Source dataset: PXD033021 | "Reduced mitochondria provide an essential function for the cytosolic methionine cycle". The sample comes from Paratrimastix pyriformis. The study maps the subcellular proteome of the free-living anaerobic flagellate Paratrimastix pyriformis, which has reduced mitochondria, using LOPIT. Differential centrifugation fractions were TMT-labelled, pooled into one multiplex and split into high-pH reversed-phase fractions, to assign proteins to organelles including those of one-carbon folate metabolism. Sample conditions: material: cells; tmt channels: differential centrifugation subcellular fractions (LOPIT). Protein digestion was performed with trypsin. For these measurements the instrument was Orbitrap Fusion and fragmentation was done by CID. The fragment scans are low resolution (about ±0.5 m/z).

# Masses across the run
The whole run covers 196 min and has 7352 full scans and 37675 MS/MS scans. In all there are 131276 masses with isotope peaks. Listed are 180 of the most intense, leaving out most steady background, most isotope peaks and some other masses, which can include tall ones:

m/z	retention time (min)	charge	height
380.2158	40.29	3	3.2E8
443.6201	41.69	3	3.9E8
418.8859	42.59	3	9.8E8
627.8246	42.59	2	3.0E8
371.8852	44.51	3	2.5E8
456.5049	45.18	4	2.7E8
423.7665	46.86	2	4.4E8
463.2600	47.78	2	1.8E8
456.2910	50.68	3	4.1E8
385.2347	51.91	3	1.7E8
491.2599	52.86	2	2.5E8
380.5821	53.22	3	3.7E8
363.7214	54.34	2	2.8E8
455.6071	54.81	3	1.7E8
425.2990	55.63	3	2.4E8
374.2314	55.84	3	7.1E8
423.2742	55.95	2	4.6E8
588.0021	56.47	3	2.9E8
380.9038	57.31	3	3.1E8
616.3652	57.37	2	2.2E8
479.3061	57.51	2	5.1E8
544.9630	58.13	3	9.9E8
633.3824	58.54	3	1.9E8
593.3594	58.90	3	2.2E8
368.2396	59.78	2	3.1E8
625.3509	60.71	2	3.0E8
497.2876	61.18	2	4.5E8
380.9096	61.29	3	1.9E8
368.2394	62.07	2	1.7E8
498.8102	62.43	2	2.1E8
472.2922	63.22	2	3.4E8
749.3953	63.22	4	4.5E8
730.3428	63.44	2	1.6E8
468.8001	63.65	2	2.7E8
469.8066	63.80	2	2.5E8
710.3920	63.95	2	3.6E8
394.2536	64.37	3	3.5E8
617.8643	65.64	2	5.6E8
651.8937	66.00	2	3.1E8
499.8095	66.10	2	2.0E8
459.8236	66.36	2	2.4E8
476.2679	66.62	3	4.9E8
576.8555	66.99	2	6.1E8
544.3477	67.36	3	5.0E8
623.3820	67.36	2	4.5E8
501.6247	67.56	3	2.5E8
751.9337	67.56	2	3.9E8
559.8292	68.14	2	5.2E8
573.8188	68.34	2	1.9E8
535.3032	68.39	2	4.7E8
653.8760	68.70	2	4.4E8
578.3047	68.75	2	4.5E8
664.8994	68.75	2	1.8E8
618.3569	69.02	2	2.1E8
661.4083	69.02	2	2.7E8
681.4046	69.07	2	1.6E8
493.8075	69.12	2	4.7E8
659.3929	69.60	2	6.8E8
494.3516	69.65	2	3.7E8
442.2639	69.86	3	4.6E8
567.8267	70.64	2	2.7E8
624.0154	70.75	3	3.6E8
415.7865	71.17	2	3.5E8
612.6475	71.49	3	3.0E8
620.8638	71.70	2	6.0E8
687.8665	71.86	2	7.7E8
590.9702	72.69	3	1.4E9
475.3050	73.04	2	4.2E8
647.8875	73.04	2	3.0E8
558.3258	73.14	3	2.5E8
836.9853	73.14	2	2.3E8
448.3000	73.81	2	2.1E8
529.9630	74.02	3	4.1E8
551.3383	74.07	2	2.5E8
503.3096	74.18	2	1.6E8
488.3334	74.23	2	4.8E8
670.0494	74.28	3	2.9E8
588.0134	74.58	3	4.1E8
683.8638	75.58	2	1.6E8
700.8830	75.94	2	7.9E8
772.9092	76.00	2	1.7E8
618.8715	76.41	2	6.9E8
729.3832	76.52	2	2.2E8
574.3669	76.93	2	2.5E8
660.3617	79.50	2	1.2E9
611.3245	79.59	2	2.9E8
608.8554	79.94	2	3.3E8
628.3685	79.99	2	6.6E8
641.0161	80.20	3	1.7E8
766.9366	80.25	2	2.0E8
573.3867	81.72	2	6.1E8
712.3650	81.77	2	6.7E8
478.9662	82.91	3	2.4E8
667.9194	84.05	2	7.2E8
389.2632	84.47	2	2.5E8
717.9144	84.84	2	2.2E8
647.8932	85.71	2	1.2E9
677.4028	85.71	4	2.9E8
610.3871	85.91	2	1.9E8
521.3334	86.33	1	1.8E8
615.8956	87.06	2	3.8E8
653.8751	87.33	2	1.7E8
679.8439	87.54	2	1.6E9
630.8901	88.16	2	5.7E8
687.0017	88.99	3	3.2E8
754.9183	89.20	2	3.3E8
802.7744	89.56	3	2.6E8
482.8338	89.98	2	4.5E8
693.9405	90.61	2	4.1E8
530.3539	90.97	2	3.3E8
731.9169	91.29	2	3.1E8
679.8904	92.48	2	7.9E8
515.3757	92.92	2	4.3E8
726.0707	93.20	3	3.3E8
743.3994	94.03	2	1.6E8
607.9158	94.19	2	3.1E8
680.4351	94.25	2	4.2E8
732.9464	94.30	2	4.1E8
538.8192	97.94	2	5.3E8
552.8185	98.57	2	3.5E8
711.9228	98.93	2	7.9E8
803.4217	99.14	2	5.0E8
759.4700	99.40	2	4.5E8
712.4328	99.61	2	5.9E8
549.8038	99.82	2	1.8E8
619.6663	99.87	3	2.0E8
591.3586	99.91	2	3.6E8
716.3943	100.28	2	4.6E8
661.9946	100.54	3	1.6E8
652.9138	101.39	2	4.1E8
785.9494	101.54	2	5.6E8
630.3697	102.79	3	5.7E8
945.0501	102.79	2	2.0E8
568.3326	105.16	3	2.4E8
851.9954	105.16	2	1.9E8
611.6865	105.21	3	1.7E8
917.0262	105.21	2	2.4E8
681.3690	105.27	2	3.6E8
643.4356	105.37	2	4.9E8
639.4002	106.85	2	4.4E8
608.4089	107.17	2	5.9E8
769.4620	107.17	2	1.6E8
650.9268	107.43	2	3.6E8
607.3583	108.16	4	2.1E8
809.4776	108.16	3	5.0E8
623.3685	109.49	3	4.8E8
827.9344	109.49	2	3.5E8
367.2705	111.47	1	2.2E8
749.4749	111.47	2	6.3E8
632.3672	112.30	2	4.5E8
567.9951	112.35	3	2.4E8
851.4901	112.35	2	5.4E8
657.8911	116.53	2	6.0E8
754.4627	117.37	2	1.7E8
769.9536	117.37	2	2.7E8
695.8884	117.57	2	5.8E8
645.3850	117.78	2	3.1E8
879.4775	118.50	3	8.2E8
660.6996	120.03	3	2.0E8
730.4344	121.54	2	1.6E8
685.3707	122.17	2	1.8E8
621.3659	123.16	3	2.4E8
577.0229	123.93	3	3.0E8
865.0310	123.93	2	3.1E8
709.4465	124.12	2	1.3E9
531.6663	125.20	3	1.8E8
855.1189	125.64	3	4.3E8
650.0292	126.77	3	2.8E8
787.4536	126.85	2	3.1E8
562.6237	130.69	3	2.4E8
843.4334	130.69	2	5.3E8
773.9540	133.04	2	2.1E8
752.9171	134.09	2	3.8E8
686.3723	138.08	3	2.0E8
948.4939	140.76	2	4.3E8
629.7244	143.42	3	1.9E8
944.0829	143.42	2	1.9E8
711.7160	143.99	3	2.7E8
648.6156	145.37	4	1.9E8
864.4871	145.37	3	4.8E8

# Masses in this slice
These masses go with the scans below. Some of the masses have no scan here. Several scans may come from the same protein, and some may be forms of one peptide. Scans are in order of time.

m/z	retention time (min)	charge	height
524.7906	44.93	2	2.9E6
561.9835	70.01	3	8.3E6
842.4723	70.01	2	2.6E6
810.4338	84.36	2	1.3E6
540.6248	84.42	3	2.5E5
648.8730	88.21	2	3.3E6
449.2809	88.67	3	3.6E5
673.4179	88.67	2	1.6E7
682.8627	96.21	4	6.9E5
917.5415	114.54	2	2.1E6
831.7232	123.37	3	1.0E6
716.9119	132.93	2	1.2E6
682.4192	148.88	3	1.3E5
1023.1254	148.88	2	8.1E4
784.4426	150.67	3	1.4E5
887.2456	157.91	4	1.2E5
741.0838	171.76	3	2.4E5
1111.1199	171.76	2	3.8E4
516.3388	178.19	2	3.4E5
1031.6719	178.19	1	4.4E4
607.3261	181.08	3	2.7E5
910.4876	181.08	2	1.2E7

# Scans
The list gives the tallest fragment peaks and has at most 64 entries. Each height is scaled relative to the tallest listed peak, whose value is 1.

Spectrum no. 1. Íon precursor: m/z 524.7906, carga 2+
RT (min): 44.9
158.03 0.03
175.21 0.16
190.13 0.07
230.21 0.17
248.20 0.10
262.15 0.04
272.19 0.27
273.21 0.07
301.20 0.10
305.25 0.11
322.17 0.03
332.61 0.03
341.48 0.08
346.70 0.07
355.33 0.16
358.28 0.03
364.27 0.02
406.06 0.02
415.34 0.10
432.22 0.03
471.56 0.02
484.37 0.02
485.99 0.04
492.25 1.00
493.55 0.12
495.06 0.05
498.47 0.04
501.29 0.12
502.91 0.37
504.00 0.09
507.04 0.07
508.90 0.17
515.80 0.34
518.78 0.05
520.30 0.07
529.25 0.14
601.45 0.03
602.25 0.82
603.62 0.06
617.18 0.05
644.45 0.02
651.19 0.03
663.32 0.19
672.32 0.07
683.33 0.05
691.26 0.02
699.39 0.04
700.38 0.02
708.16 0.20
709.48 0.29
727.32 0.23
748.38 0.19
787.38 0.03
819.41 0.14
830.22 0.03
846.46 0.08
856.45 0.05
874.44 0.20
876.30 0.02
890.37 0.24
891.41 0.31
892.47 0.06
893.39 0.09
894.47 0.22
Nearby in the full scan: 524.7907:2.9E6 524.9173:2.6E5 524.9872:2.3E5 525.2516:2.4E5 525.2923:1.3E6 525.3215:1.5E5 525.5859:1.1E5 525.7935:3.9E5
Interpretation: (tmt)-AGGNPTFR [0.80]
Source protein: Smpdl3a protein (PAPYR_9755, A0ABQ8U7H0), if the peptide is right
Assignments:
158.03,y1-NH3+
175.21,y1+
301.20,b1+
305.25,y2-NH3+
322.17,y2+
358.28,b2+
415.34,b3+
501.29,a4+
515.80,prec-H2O++
520.30,y4+
529.25,b4+
691.26,y6+
699.39,a6+
727.32,b6+
748.38,y7+
846.46,a7+
856.45,b7-H2O+
874.44,b7+

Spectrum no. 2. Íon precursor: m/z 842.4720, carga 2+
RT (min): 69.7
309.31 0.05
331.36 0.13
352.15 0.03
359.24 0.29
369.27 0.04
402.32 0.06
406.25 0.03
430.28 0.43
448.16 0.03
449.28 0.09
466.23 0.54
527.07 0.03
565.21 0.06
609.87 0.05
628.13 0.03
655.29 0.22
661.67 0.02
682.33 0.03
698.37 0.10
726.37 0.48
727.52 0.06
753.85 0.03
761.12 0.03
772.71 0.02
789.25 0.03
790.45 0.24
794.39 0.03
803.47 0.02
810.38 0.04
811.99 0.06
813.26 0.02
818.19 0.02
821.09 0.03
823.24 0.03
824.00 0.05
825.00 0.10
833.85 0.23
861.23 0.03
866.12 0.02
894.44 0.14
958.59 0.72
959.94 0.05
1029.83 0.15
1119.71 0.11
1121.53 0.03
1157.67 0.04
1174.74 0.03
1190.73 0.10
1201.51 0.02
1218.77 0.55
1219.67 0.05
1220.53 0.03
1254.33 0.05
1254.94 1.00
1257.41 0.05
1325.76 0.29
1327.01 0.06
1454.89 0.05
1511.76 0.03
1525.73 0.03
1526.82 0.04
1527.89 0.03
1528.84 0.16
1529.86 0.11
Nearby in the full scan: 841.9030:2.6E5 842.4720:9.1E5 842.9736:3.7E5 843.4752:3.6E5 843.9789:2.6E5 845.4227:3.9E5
Interpretation: (tmt)-EAPQAPAPQVPPPR [0.99]
Source protein: Sm protein F (PAPYR_9270, A0ABQ8U8R7)
Assignments:
331.36,a1+
352.15,y3-NH3+
359.24,b1+
369.27,y3+
402.32,a2+
430.28,b2+
449.28,y4-NH3+
466.23,y4+
565.21,y5+
655.29,b4+
698.37,a5+
726.37,b5+
727.52,b5+ isotope
790.45,y7+
894.44,b7+
958.59,y9+
1029.83,y10+
1119.71,b9+
1157.67,y11+
1190.73,a10+
1218.77,b10+
1219.67,b10+ isotope
1254.94,y12+
1325.76,y13+

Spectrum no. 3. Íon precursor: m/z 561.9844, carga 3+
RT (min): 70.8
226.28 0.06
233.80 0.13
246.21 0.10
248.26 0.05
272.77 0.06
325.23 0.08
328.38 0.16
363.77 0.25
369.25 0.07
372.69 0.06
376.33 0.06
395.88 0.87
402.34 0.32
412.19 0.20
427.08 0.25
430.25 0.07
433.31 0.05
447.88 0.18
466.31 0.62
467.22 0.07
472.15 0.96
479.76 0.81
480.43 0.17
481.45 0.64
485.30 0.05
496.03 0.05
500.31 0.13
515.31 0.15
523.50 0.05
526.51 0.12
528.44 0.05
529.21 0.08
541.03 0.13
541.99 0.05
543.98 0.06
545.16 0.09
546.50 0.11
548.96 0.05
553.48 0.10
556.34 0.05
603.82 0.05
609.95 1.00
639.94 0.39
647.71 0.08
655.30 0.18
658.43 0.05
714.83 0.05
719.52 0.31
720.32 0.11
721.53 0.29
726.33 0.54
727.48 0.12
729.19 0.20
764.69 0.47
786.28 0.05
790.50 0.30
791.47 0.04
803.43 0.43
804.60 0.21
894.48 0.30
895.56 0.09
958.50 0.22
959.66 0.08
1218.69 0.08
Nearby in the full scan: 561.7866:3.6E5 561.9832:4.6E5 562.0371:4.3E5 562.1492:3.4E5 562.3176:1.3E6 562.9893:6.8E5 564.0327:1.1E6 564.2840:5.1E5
The same neutral mass as scan 2, in a different charge state. The peaks in common include scan 2's b4+, b5+, b7+, b10+, y3+, y4+, y7+ and y9+.
Interpretation: (tmt)-EAPQAPAPQVPPPR [0.90]
Source protein: Sm protein F (PAPYR_9270, A0ABQ8U8R7)
Assignments:
233.80,y4++
328.38,b4++
363.77,b5++
369.25,y3+
395.88,y7++
402.34,a2+
412.19,b2-H2O+
430.25,b2+
447.88,b7++
466.31,y4+
467.22,y4+ isotope
479.76,y9++
515.31,y10++
609.95,b10++
655.30,b4+
658.43,b11++
726.33,b5+
727.48,b5+ isotope
790.50,y7+
791.47,y7+ isotope
894.48,b7+
895.56,b7+ isotope
958.50,y9+
959.66,y9+ isotope
1218.69,b10+

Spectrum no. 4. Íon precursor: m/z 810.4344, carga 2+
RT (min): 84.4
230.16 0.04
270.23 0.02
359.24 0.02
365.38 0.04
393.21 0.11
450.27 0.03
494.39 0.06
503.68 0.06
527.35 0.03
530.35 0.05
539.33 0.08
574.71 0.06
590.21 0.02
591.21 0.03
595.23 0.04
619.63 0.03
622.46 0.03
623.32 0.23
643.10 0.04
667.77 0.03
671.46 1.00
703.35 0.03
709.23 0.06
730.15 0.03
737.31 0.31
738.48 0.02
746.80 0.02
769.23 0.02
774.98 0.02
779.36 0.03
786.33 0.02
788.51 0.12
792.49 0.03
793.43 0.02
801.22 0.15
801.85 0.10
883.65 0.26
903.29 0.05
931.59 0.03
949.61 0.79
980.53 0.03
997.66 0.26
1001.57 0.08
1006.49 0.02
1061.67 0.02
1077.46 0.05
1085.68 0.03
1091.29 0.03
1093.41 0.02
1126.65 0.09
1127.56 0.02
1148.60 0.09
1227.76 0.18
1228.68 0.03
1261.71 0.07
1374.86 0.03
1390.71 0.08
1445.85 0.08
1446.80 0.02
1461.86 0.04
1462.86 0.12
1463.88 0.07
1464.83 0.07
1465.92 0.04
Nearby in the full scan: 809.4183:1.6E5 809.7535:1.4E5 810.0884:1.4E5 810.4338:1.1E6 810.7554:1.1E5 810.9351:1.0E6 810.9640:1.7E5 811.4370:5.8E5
Interpretation: (tmt)-YTENPDGAAILAR [0.99]
Source protein: Sperm flagellar protein 2 (PAPYR_6105, A0ABQ8UKY8)
Assignments:
359.24,y3+
365.38,a1+
393.21,b1+
494.39,b2+
623.32,b3+
671.46,y7+
737.31,b4+
738.48,b4+ isotope
801.22,prec-H2O++
883.65,y9+
931.59,b6-H2O+
949.61,b6+
980.53,y10-NH3+
997.66,y10+
1006.49,b7+
1077.46,b8+
1126.65,y11+
1127.56,y11+ isotope
1148.60,b9+
1227.76,y12+
1228.68,y12+ isotope
1261.71,b10+
1374.86,b11+
1445.85,b12+
1446.80,b12+ isotope

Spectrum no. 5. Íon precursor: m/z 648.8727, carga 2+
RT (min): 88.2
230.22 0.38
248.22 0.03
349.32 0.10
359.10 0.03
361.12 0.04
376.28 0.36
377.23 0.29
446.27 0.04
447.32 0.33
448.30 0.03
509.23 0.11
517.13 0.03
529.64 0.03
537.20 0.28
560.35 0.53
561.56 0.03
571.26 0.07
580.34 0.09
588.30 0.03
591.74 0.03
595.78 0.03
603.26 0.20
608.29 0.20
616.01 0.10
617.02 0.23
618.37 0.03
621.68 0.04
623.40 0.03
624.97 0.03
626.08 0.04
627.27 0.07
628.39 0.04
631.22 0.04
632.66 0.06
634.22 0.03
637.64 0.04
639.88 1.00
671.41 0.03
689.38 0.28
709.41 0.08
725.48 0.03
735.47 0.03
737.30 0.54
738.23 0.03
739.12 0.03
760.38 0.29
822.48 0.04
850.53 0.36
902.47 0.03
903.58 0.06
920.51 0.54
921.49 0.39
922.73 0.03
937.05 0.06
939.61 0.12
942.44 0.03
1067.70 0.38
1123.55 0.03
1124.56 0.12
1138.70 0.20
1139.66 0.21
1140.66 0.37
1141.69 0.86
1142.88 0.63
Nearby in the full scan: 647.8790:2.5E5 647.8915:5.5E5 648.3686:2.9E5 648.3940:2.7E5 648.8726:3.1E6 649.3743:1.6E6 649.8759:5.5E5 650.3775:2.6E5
Interpretation: (tmt)-FC(cam)AELAK(tmt) [0.99]
Source protein: Nuclear cap-binding protein subunit 1 (PAPYR_10227, A0ABQ8U6I2)
Assignments:
349.32,a1+
376.28,y1+
377.23,b1+
447.32,y2+
448.30,y2+ isotope
509.23,a2+
537.20,b2+
560.35,y3+
580.34,a3+
608.29,b3+
639.88,prec-H2O++
671.41,y4-H2O+
689.38,y4+
709.41,a4+
737.30,b4+
738.23,b4+ isotope
760.38,y5+
822.48,a5+
850.53,b5+
902.47,y6-H2O+
920.51,y6+

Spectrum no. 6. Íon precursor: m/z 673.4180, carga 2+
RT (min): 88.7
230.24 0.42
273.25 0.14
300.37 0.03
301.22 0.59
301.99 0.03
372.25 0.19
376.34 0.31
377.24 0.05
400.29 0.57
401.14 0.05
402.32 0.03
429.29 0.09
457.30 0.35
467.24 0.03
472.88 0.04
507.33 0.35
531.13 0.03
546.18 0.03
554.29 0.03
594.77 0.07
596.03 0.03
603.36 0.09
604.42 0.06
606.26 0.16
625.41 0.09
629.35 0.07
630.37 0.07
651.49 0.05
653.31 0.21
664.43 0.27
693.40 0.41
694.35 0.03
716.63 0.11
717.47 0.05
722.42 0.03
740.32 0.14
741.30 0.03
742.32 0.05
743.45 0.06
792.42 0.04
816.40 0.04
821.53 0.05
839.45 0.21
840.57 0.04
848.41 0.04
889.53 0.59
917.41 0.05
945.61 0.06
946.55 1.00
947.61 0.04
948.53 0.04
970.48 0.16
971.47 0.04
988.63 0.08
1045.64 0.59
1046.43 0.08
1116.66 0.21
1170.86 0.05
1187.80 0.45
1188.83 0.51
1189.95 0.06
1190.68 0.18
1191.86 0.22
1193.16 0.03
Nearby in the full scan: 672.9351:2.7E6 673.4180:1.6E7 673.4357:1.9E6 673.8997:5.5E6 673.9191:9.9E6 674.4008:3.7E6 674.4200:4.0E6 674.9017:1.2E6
Interpretation: (tmt)-AVGPVSVMK(tmt) [0.99]
Source protein: Oligosaccharyl transferase complex (PAPYR_5328, A0ABQ8UNB0)
Assignments:
273.25,a1+
301.22,b1+
372.25,a2+
376.34,y1+
377.24,y1+ isotope
400.29,b2+
401.14,b2+ isotope
429.29,a3+
457.30,b3+
507.33,y2+
554.29,b4+
606.26,y3+
625.41,a5+
653.31,b5+
664.43,prec-H2O++
693.40,y4+
694.35,y4+ isotope
722.42,b6-H2O+
740.32,b6+
741.30,b6+ isotope
792.42,y5+
821.53,b7-H2O+
839.45,b7+
840.57,b7+ isotope
889.53,y6+
946.55,y7+
947.61,y7+ isotope
970.48,b8+
971.47,b8+ isotope
1045.64,y8+

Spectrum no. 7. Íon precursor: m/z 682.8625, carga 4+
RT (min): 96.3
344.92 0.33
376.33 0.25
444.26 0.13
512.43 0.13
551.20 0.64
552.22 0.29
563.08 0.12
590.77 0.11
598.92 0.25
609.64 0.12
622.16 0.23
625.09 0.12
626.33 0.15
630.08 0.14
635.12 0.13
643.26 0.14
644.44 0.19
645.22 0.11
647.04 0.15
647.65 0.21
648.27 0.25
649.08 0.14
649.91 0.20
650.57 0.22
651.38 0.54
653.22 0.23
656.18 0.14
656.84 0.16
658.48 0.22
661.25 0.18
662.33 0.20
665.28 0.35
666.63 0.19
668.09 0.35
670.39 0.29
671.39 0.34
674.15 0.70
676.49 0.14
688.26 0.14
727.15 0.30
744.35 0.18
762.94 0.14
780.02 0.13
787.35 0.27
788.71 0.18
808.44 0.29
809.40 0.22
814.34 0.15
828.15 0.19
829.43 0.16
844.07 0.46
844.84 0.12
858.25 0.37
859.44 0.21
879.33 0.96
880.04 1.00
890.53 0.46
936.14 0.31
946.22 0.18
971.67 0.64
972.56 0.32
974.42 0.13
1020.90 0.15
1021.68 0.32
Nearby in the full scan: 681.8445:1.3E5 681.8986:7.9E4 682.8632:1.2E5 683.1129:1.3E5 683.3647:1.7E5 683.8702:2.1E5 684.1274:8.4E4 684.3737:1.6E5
Interpretation: none found

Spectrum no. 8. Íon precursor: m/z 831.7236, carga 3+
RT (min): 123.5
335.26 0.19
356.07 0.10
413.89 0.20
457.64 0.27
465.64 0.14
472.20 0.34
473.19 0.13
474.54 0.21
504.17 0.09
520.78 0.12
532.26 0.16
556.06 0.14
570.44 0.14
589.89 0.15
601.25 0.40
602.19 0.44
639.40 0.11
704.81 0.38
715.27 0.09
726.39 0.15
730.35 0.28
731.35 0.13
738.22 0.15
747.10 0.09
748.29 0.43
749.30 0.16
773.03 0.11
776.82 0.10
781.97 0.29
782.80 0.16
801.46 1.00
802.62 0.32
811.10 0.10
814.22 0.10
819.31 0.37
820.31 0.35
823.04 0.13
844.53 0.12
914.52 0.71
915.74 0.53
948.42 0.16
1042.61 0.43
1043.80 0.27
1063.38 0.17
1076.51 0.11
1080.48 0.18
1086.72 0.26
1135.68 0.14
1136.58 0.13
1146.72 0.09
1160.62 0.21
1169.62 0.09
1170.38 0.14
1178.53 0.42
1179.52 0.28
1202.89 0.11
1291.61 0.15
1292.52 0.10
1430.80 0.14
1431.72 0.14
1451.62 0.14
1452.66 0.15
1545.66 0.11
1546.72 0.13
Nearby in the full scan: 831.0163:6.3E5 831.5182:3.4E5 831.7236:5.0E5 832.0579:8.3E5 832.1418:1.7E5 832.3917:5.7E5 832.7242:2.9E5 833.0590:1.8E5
Interpretation: (tmt)-LNLC(cam)AIQC(cam)LDDEAFEHC(cam)R [0.99]
Source protein: Smpdl3a protein (PAPYR_9755, A0ABQ8U7H0)
Assignments:
335.26,y2+
472.20,y3+
473.19,y3+ isotope
532.26,y8++
570.44,b3+
589.89,y9++
601.25,y4+
726.39,y11++
730.35,b4+ or y5-H2O+
748.29,y5+
749.30,y5+ isotope
801.46,b5+
802.62,b5+ isotope
819.31,y6+
914.52,b6+
948.42,y7+
1042.61,b7+
1043.80,b7+ isotope
1063.38,y8+
1080.48,b16++
1178.53,y9+
1179.52,y9+ isotope
1291.61,y10+
1292.52,y10+ isotope
1430.80,b10+
1431.72,b10+ isotope
1451.62,y11+
1452.66,y11+ isotope
1545.66,b11+

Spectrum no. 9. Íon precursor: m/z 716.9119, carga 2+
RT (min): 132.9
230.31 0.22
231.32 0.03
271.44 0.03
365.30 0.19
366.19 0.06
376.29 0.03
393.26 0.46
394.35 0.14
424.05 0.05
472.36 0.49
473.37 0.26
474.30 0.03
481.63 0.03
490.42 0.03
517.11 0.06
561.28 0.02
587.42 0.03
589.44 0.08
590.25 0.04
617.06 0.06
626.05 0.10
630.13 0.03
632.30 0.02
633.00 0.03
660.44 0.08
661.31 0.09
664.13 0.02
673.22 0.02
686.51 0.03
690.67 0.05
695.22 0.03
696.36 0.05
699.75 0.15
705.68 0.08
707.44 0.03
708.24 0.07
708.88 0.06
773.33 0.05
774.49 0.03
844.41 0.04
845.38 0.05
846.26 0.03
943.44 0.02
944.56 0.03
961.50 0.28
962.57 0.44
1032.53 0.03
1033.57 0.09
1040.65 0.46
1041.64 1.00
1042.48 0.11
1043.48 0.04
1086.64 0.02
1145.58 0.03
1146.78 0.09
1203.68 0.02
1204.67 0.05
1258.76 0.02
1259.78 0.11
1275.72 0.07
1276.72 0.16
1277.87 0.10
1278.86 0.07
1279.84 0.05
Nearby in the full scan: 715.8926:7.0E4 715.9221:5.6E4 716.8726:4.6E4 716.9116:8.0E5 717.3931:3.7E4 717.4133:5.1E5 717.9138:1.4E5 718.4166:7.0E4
Interpretation: (tmt)-YPVAWDALLR [0.99]
Source protein: Sperm flagellar protein 2 (PAPYR_6105, A0ABQ8UKY8)
Assignments:
365.30,a1+
393.26,b1+
394.35,b1+ isotope
472.36,y4+
490.42,b2+
587.42,y5+
589.44,b3+
590.25,b3+ isotope
660.44,b4+
844.41,y7+
961.50,b6+
1032.53,b7+
1040.65,y9+
1145.58,b8+
1258.76,b9+

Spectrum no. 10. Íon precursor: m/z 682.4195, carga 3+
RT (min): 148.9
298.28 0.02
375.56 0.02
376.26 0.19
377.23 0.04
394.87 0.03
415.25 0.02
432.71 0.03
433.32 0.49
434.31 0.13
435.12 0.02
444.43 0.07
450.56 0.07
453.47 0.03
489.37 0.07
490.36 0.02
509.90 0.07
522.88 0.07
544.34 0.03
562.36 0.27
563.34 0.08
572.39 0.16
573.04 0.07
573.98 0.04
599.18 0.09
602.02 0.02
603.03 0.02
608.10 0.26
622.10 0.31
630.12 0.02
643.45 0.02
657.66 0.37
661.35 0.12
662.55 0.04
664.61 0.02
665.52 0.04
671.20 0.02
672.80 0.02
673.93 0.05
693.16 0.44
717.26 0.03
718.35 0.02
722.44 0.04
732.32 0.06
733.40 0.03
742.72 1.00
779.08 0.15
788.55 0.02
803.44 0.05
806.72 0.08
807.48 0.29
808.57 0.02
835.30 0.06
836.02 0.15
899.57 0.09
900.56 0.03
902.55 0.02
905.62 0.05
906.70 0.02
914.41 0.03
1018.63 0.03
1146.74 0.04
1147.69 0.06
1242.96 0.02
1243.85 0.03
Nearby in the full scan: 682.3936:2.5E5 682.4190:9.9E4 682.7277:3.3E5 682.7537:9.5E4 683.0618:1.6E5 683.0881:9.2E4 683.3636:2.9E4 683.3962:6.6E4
Interpretation: (tmt)-QFSLTVIQPAELLK(tmt) [0.99]
Source protein: Sperm flagellar protein 2 (PAPYR_6105, A0ABQ8UKY8)
Assignments:
376.26,y1+
377.23,y1+ isotope
489.37,y2+
490.36,y2+ isotope
509.90,b7++
622.10,b9++
657.66,b10++
671.20,y10++
722.44,b11++
779.08,b12++
788.55,b5-H2O+
899.57,y6+
900.56,y6+ isotope
905.62,b6+
906.70,b6+ isotope
1018.63,b7+
1146.74,b8+
1243.85,b9+

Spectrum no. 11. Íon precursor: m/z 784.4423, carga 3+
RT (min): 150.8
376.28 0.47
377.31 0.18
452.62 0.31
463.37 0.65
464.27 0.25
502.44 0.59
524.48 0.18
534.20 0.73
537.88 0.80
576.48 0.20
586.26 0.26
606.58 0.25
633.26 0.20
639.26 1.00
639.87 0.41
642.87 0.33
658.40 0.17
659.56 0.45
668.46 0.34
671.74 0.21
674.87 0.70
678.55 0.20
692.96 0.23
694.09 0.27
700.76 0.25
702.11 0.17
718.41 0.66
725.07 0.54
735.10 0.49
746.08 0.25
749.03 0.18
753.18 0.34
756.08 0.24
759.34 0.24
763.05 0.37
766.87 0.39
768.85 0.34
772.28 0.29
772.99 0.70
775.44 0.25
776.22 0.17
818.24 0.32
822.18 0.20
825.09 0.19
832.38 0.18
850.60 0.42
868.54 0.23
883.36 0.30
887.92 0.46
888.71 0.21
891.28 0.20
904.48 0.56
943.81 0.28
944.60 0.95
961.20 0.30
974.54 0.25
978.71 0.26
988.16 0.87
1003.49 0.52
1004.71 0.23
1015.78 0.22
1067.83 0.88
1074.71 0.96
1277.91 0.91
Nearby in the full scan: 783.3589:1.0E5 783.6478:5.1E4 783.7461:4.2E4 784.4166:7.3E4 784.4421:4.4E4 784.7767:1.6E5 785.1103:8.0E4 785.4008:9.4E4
Interpretation: (tmt)-LASGGTMGVAPLPPVWAQLTR [0.90]
Source protein: Sperm flagellar protein 2 (PAPYR_6105, A0ABQ8UKY8)
Assignments:
537.88,b10++
642.87,b12++
674.87,y12++
753.18,y14++
904.48,b8+
1003.49,b9+
1067.83,y9+
1074.71,b10+
1277.91,y11+

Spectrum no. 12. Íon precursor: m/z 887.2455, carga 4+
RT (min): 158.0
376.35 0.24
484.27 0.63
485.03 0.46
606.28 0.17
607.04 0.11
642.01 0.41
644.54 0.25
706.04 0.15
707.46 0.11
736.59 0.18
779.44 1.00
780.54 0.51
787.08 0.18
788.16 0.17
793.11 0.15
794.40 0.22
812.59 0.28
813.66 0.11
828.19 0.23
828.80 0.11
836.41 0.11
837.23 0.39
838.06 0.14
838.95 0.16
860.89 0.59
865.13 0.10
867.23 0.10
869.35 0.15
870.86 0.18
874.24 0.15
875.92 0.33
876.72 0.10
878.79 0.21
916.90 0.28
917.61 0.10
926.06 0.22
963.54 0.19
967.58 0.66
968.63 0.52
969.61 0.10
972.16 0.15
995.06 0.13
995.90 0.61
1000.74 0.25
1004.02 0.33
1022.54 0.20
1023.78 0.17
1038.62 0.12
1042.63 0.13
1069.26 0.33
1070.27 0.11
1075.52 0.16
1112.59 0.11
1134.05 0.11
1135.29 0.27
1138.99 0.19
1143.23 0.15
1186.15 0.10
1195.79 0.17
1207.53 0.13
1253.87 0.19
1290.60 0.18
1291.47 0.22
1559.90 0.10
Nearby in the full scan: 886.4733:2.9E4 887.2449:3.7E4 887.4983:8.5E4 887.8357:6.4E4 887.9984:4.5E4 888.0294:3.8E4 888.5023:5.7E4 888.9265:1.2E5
Interpretation: (tmt)-IQAAQASQLAAQFPDMVPLGGLAAPPGPATAK(tmt) [0.60]
Source protein: Sperm flagellar protein 2 (PAPYR_6105, A0ABQ8UKY8), if the peptide is right
Assignments:
376.35,y1+
484.27,y8++
642.01,b11++
779.44,b13++
812.59,b6+
813.66,b6+ isotope
967.58,y8+
968.63,y8+ isotope
995.06,y19++
1000.74,b17++
1038.62,y9+
1134.05,b20++
1290.60,b24++

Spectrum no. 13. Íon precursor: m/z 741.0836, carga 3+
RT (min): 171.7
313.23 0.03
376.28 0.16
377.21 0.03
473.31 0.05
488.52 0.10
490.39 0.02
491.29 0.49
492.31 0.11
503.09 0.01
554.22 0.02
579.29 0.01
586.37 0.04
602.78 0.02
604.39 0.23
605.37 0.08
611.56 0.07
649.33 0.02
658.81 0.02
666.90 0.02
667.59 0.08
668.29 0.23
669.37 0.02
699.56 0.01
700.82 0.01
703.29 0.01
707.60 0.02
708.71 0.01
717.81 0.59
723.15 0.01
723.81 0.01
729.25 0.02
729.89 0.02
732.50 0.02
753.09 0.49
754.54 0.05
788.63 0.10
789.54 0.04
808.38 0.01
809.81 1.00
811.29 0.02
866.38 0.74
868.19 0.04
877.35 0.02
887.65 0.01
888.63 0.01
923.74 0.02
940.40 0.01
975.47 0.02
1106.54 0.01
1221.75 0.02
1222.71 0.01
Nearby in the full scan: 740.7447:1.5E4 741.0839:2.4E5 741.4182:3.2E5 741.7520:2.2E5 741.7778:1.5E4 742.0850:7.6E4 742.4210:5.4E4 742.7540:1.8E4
Interpretation: (tmt)-ATSC(cam)INVMDLVAILDK(tmt) [0.99]
Source protein: Uncharacterized protein (PAPYR_8567, A0ABQ8UEI2)
Assignments:
376.28,y1+
377.21,y1+ isotope
473.31,y2-H2O+
488.52,b7++
491.29,y2+
492.31,y2+ isotope
586.37,y3-H2O+
604.39,y3+
605.37,y3+ isotope
611.56,b9++
668.29,b10++
717.81,b11++
753.09,b12++
788.63,y5+
789.54,y5+ isotope
809.81,b13++
866.38,b14++
1106.54,b8+

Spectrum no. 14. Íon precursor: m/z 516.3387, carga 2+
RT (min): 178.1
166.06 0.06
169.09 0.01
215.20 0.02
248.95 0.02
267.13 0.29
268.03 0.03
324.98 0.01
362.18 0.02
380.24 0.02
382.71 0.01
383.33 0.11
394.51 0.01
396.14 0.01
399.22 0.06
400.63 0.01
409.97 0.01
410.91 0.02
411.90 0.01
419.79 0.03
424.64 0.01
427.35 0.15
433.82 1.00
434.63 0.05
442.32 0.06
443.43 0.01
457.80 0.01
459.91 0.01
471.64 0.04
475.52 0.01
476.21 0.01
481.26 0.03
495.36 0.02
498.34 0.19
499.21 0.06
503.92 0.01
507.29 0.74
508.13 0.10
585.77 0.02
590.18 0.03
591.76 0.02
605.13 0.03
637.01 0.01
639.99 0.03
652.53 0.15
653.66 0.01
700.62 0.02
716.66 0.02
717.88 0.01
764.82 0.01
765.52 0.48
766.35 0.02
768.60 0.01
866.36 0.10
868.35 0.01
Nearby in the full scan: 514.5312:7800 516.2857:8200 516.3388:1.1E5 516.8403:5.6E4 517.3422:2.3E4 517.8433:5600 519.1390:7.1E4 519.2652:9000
Interpretation: (tmt)-VLPILTF [0.95]
Source protein: Uncharacterized protein (PAPYR_10341, A0ABQ8UB35)
Assignments:
166.06,y1+
267.13,y2+
380.24,y3+
442.32,b2+
443.43,b2+ isotope
507.29,prec-H2O++
652.53,b4+
653.66,b4+ isotope
765.52,b5+
766.35,b5+ isotope

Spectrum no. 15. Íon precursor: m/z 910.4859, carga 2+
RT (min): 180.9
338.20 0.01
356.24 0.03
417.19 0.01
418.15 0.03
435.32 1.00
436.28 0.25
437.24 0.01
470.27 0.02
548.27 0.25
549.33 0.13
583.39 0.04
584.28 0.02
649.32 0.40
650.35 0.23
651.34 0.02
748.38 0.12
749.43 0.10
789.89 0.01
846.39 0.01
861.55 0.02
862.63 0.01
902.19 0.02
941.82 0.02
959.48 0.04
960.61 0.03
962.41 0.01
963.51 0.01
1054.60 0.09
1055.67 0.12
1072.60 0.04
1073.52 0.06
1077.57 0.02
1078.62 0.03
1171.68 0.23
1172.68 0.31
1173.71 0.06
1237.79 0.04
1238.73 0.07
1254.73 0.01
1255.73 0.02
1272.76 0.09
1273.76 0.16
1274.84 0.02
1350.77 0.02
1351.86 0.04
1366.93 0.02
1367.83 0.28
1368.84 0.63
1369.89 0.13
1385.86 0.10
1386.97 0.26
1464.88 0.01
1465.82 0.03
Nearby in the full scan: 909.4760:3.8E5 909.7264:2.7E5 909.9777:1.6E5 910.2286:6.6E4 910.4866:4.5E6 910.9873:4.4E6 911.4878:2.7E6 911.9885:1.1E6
Interpretation: (ac)-SLLNLC(cam)DTLVTLPYR [0.99]
Source protein: Oligosaccharyl transferase complex (PAPYR_5328, A0ABQ8UNB0)
Assignments:
356.24,b3+
435.32,y3+
436.28,y3+ isotope
470.27,b4+
548.27,y4+
583.39,b5+
584.28,b5+ isotope
649.32,y5+
748.38,y6+
861.55,y7+
862.63,y7+ isotope
959.48,b8+
960.61,b8+ isotope
1054.60,b9-H2O+
1055.67,b9-NH3+
1072.60,b9+
1077.57,y9+
1171.68,b10+
1237.79,y10+
1254.73,b11-H2O+
1255.73,b11-NH3+
1272.76,b11+
1367.83,b12-H2O+
1368.84,b12-NH3+
1369.89,b12-NH3+ isotope
1385.86,b12+
1465.82,b13-NH3+

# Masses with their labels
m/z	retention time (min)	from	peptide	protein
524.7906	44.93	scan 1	(tmt)-AGGNPTFR (uncertain)	Smpdl3a protein (A0ABQ8U7H0), if the peptide is right
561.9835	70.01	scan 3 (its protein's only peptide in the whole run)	(tmt)-EAPQAPAPQVPPPR	Sm protein F (A0ABQ8U8R7) (rests on one peptide)
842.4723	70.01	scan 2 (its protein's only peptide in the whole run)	(tmt)-EAPQAPAPQVPPPR	Sm protein F (A0ABQ8U8R7) (rests on one peptide)
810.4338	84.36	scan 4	(tmt)-YTENPDGAAILAR	Sperm flagellar protein 2 (A0ABQ8UKY8)
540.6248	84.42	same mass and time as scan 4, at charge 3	(tmt)-YTENPDGAAILAR	Sperm flagellar protein 2 (A0ABQ8UKY8)
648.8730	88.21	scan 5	(tmt)-FC(cam)AELAK(tmt)	Nuclear cap-binding protein subunit 1 (A0ABQ8U6I2)
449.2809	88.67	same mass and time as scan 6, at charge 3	(tmt)-AVGPVSVMK(tmt)	Oligosaccharyl transferase complex (A0ABQ8UNB0)
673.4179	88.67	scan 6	(tmt)-AVGPVSVMK(tmt)	Oligosaccharyl transferase complex (A0ABQ8UNB0)
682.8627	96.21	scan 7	unassigned	-
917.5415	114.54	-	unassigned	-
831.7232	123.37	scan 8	(tmt)-LNLC(cam)AIQC(cam)LDDEAFEHC(cam)R	Smpdl3a protein (A0ABQ8U7H0)
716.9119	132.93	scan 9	(tmt)-YPVAWDALLR	Sperm flagellar protein 2 (A0ABQ8UKY8)
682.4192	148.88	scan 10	(tmt)-QFSLTVIQPAELLK(tmt)	Sperm flagellar protein 2 (A0ABQ8UKY8)
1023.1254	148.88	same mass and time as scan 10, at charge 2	(tmt)-QFSLTVIQPAELLK(tmt)	Sperm flagellar protein 2 (A0ABQ8UKY8)
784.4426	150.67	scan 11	(tmt)-LASGGTMGVAPLPPVWAQLTR	Sperm flagellar protein 2 (A0ABQ8UKY8)
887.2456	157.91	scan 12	(tmt)-IQAAQASQLAAQFPDMVPLGGLAAPPGPATAK(tmt) (uncertain)	Sperm flagellar protein 2 (A0ABQ8UKY8), if the peptide is right
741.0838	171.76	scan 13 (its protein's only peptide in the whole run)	(tmt)-ATSC(cam)INVMDLVAILDK(tmt)	Uncharacterized protein (A0ABQ8UEI2) (rests on one peptide)
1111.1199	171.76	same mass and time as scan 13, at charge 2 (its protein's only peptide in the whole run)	(tmt)-ATSC(cam)INVMDLVAILDK(tmt)	Uncharacterized protein (A0ABQ8UEI2) (rests on one peptide)
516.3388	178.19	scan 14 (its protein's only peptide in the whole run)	(tmt)-VLPILTF	Uncharacterized protein (A0ABQ8UB35) (rests on one peptide)
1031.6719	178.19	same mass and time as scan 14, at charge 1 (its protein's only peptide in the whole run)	(tmt)-VLPILTF	Uncharacterized protein (A0ABQ8UB35) (rests on one peptide)
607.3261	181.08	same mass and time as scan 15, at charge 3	(ac)-SLLNLC(cam)DTLVTLPYR	Oligosaccharyl transferase complex (A0ABQ8UNB0)
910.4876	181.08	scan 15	(ac)-SLLNLC(cam)DTLVTLPYR	Oligosaccharyl transferase complex (A0ABQ8UNB0)

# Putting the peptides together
- Scans 4, 9, 10 and 11: 4 peptides of Sperm flagellar protein 2 (PAPYR_6105, A0ABQ8UKY8). These scans cover residues 480-493, 1349-1361, 1578-1598 and 1922-1931 of its 1987 residues. Scan 12 may belong here too.
- Scans 6 and 15: 2 peptides of Oligosaccharyl transferase complex (PAPYR_5328, A0ABQ8UNB0). These scans cover residues 2-16 and 74-82 of its 145 residues.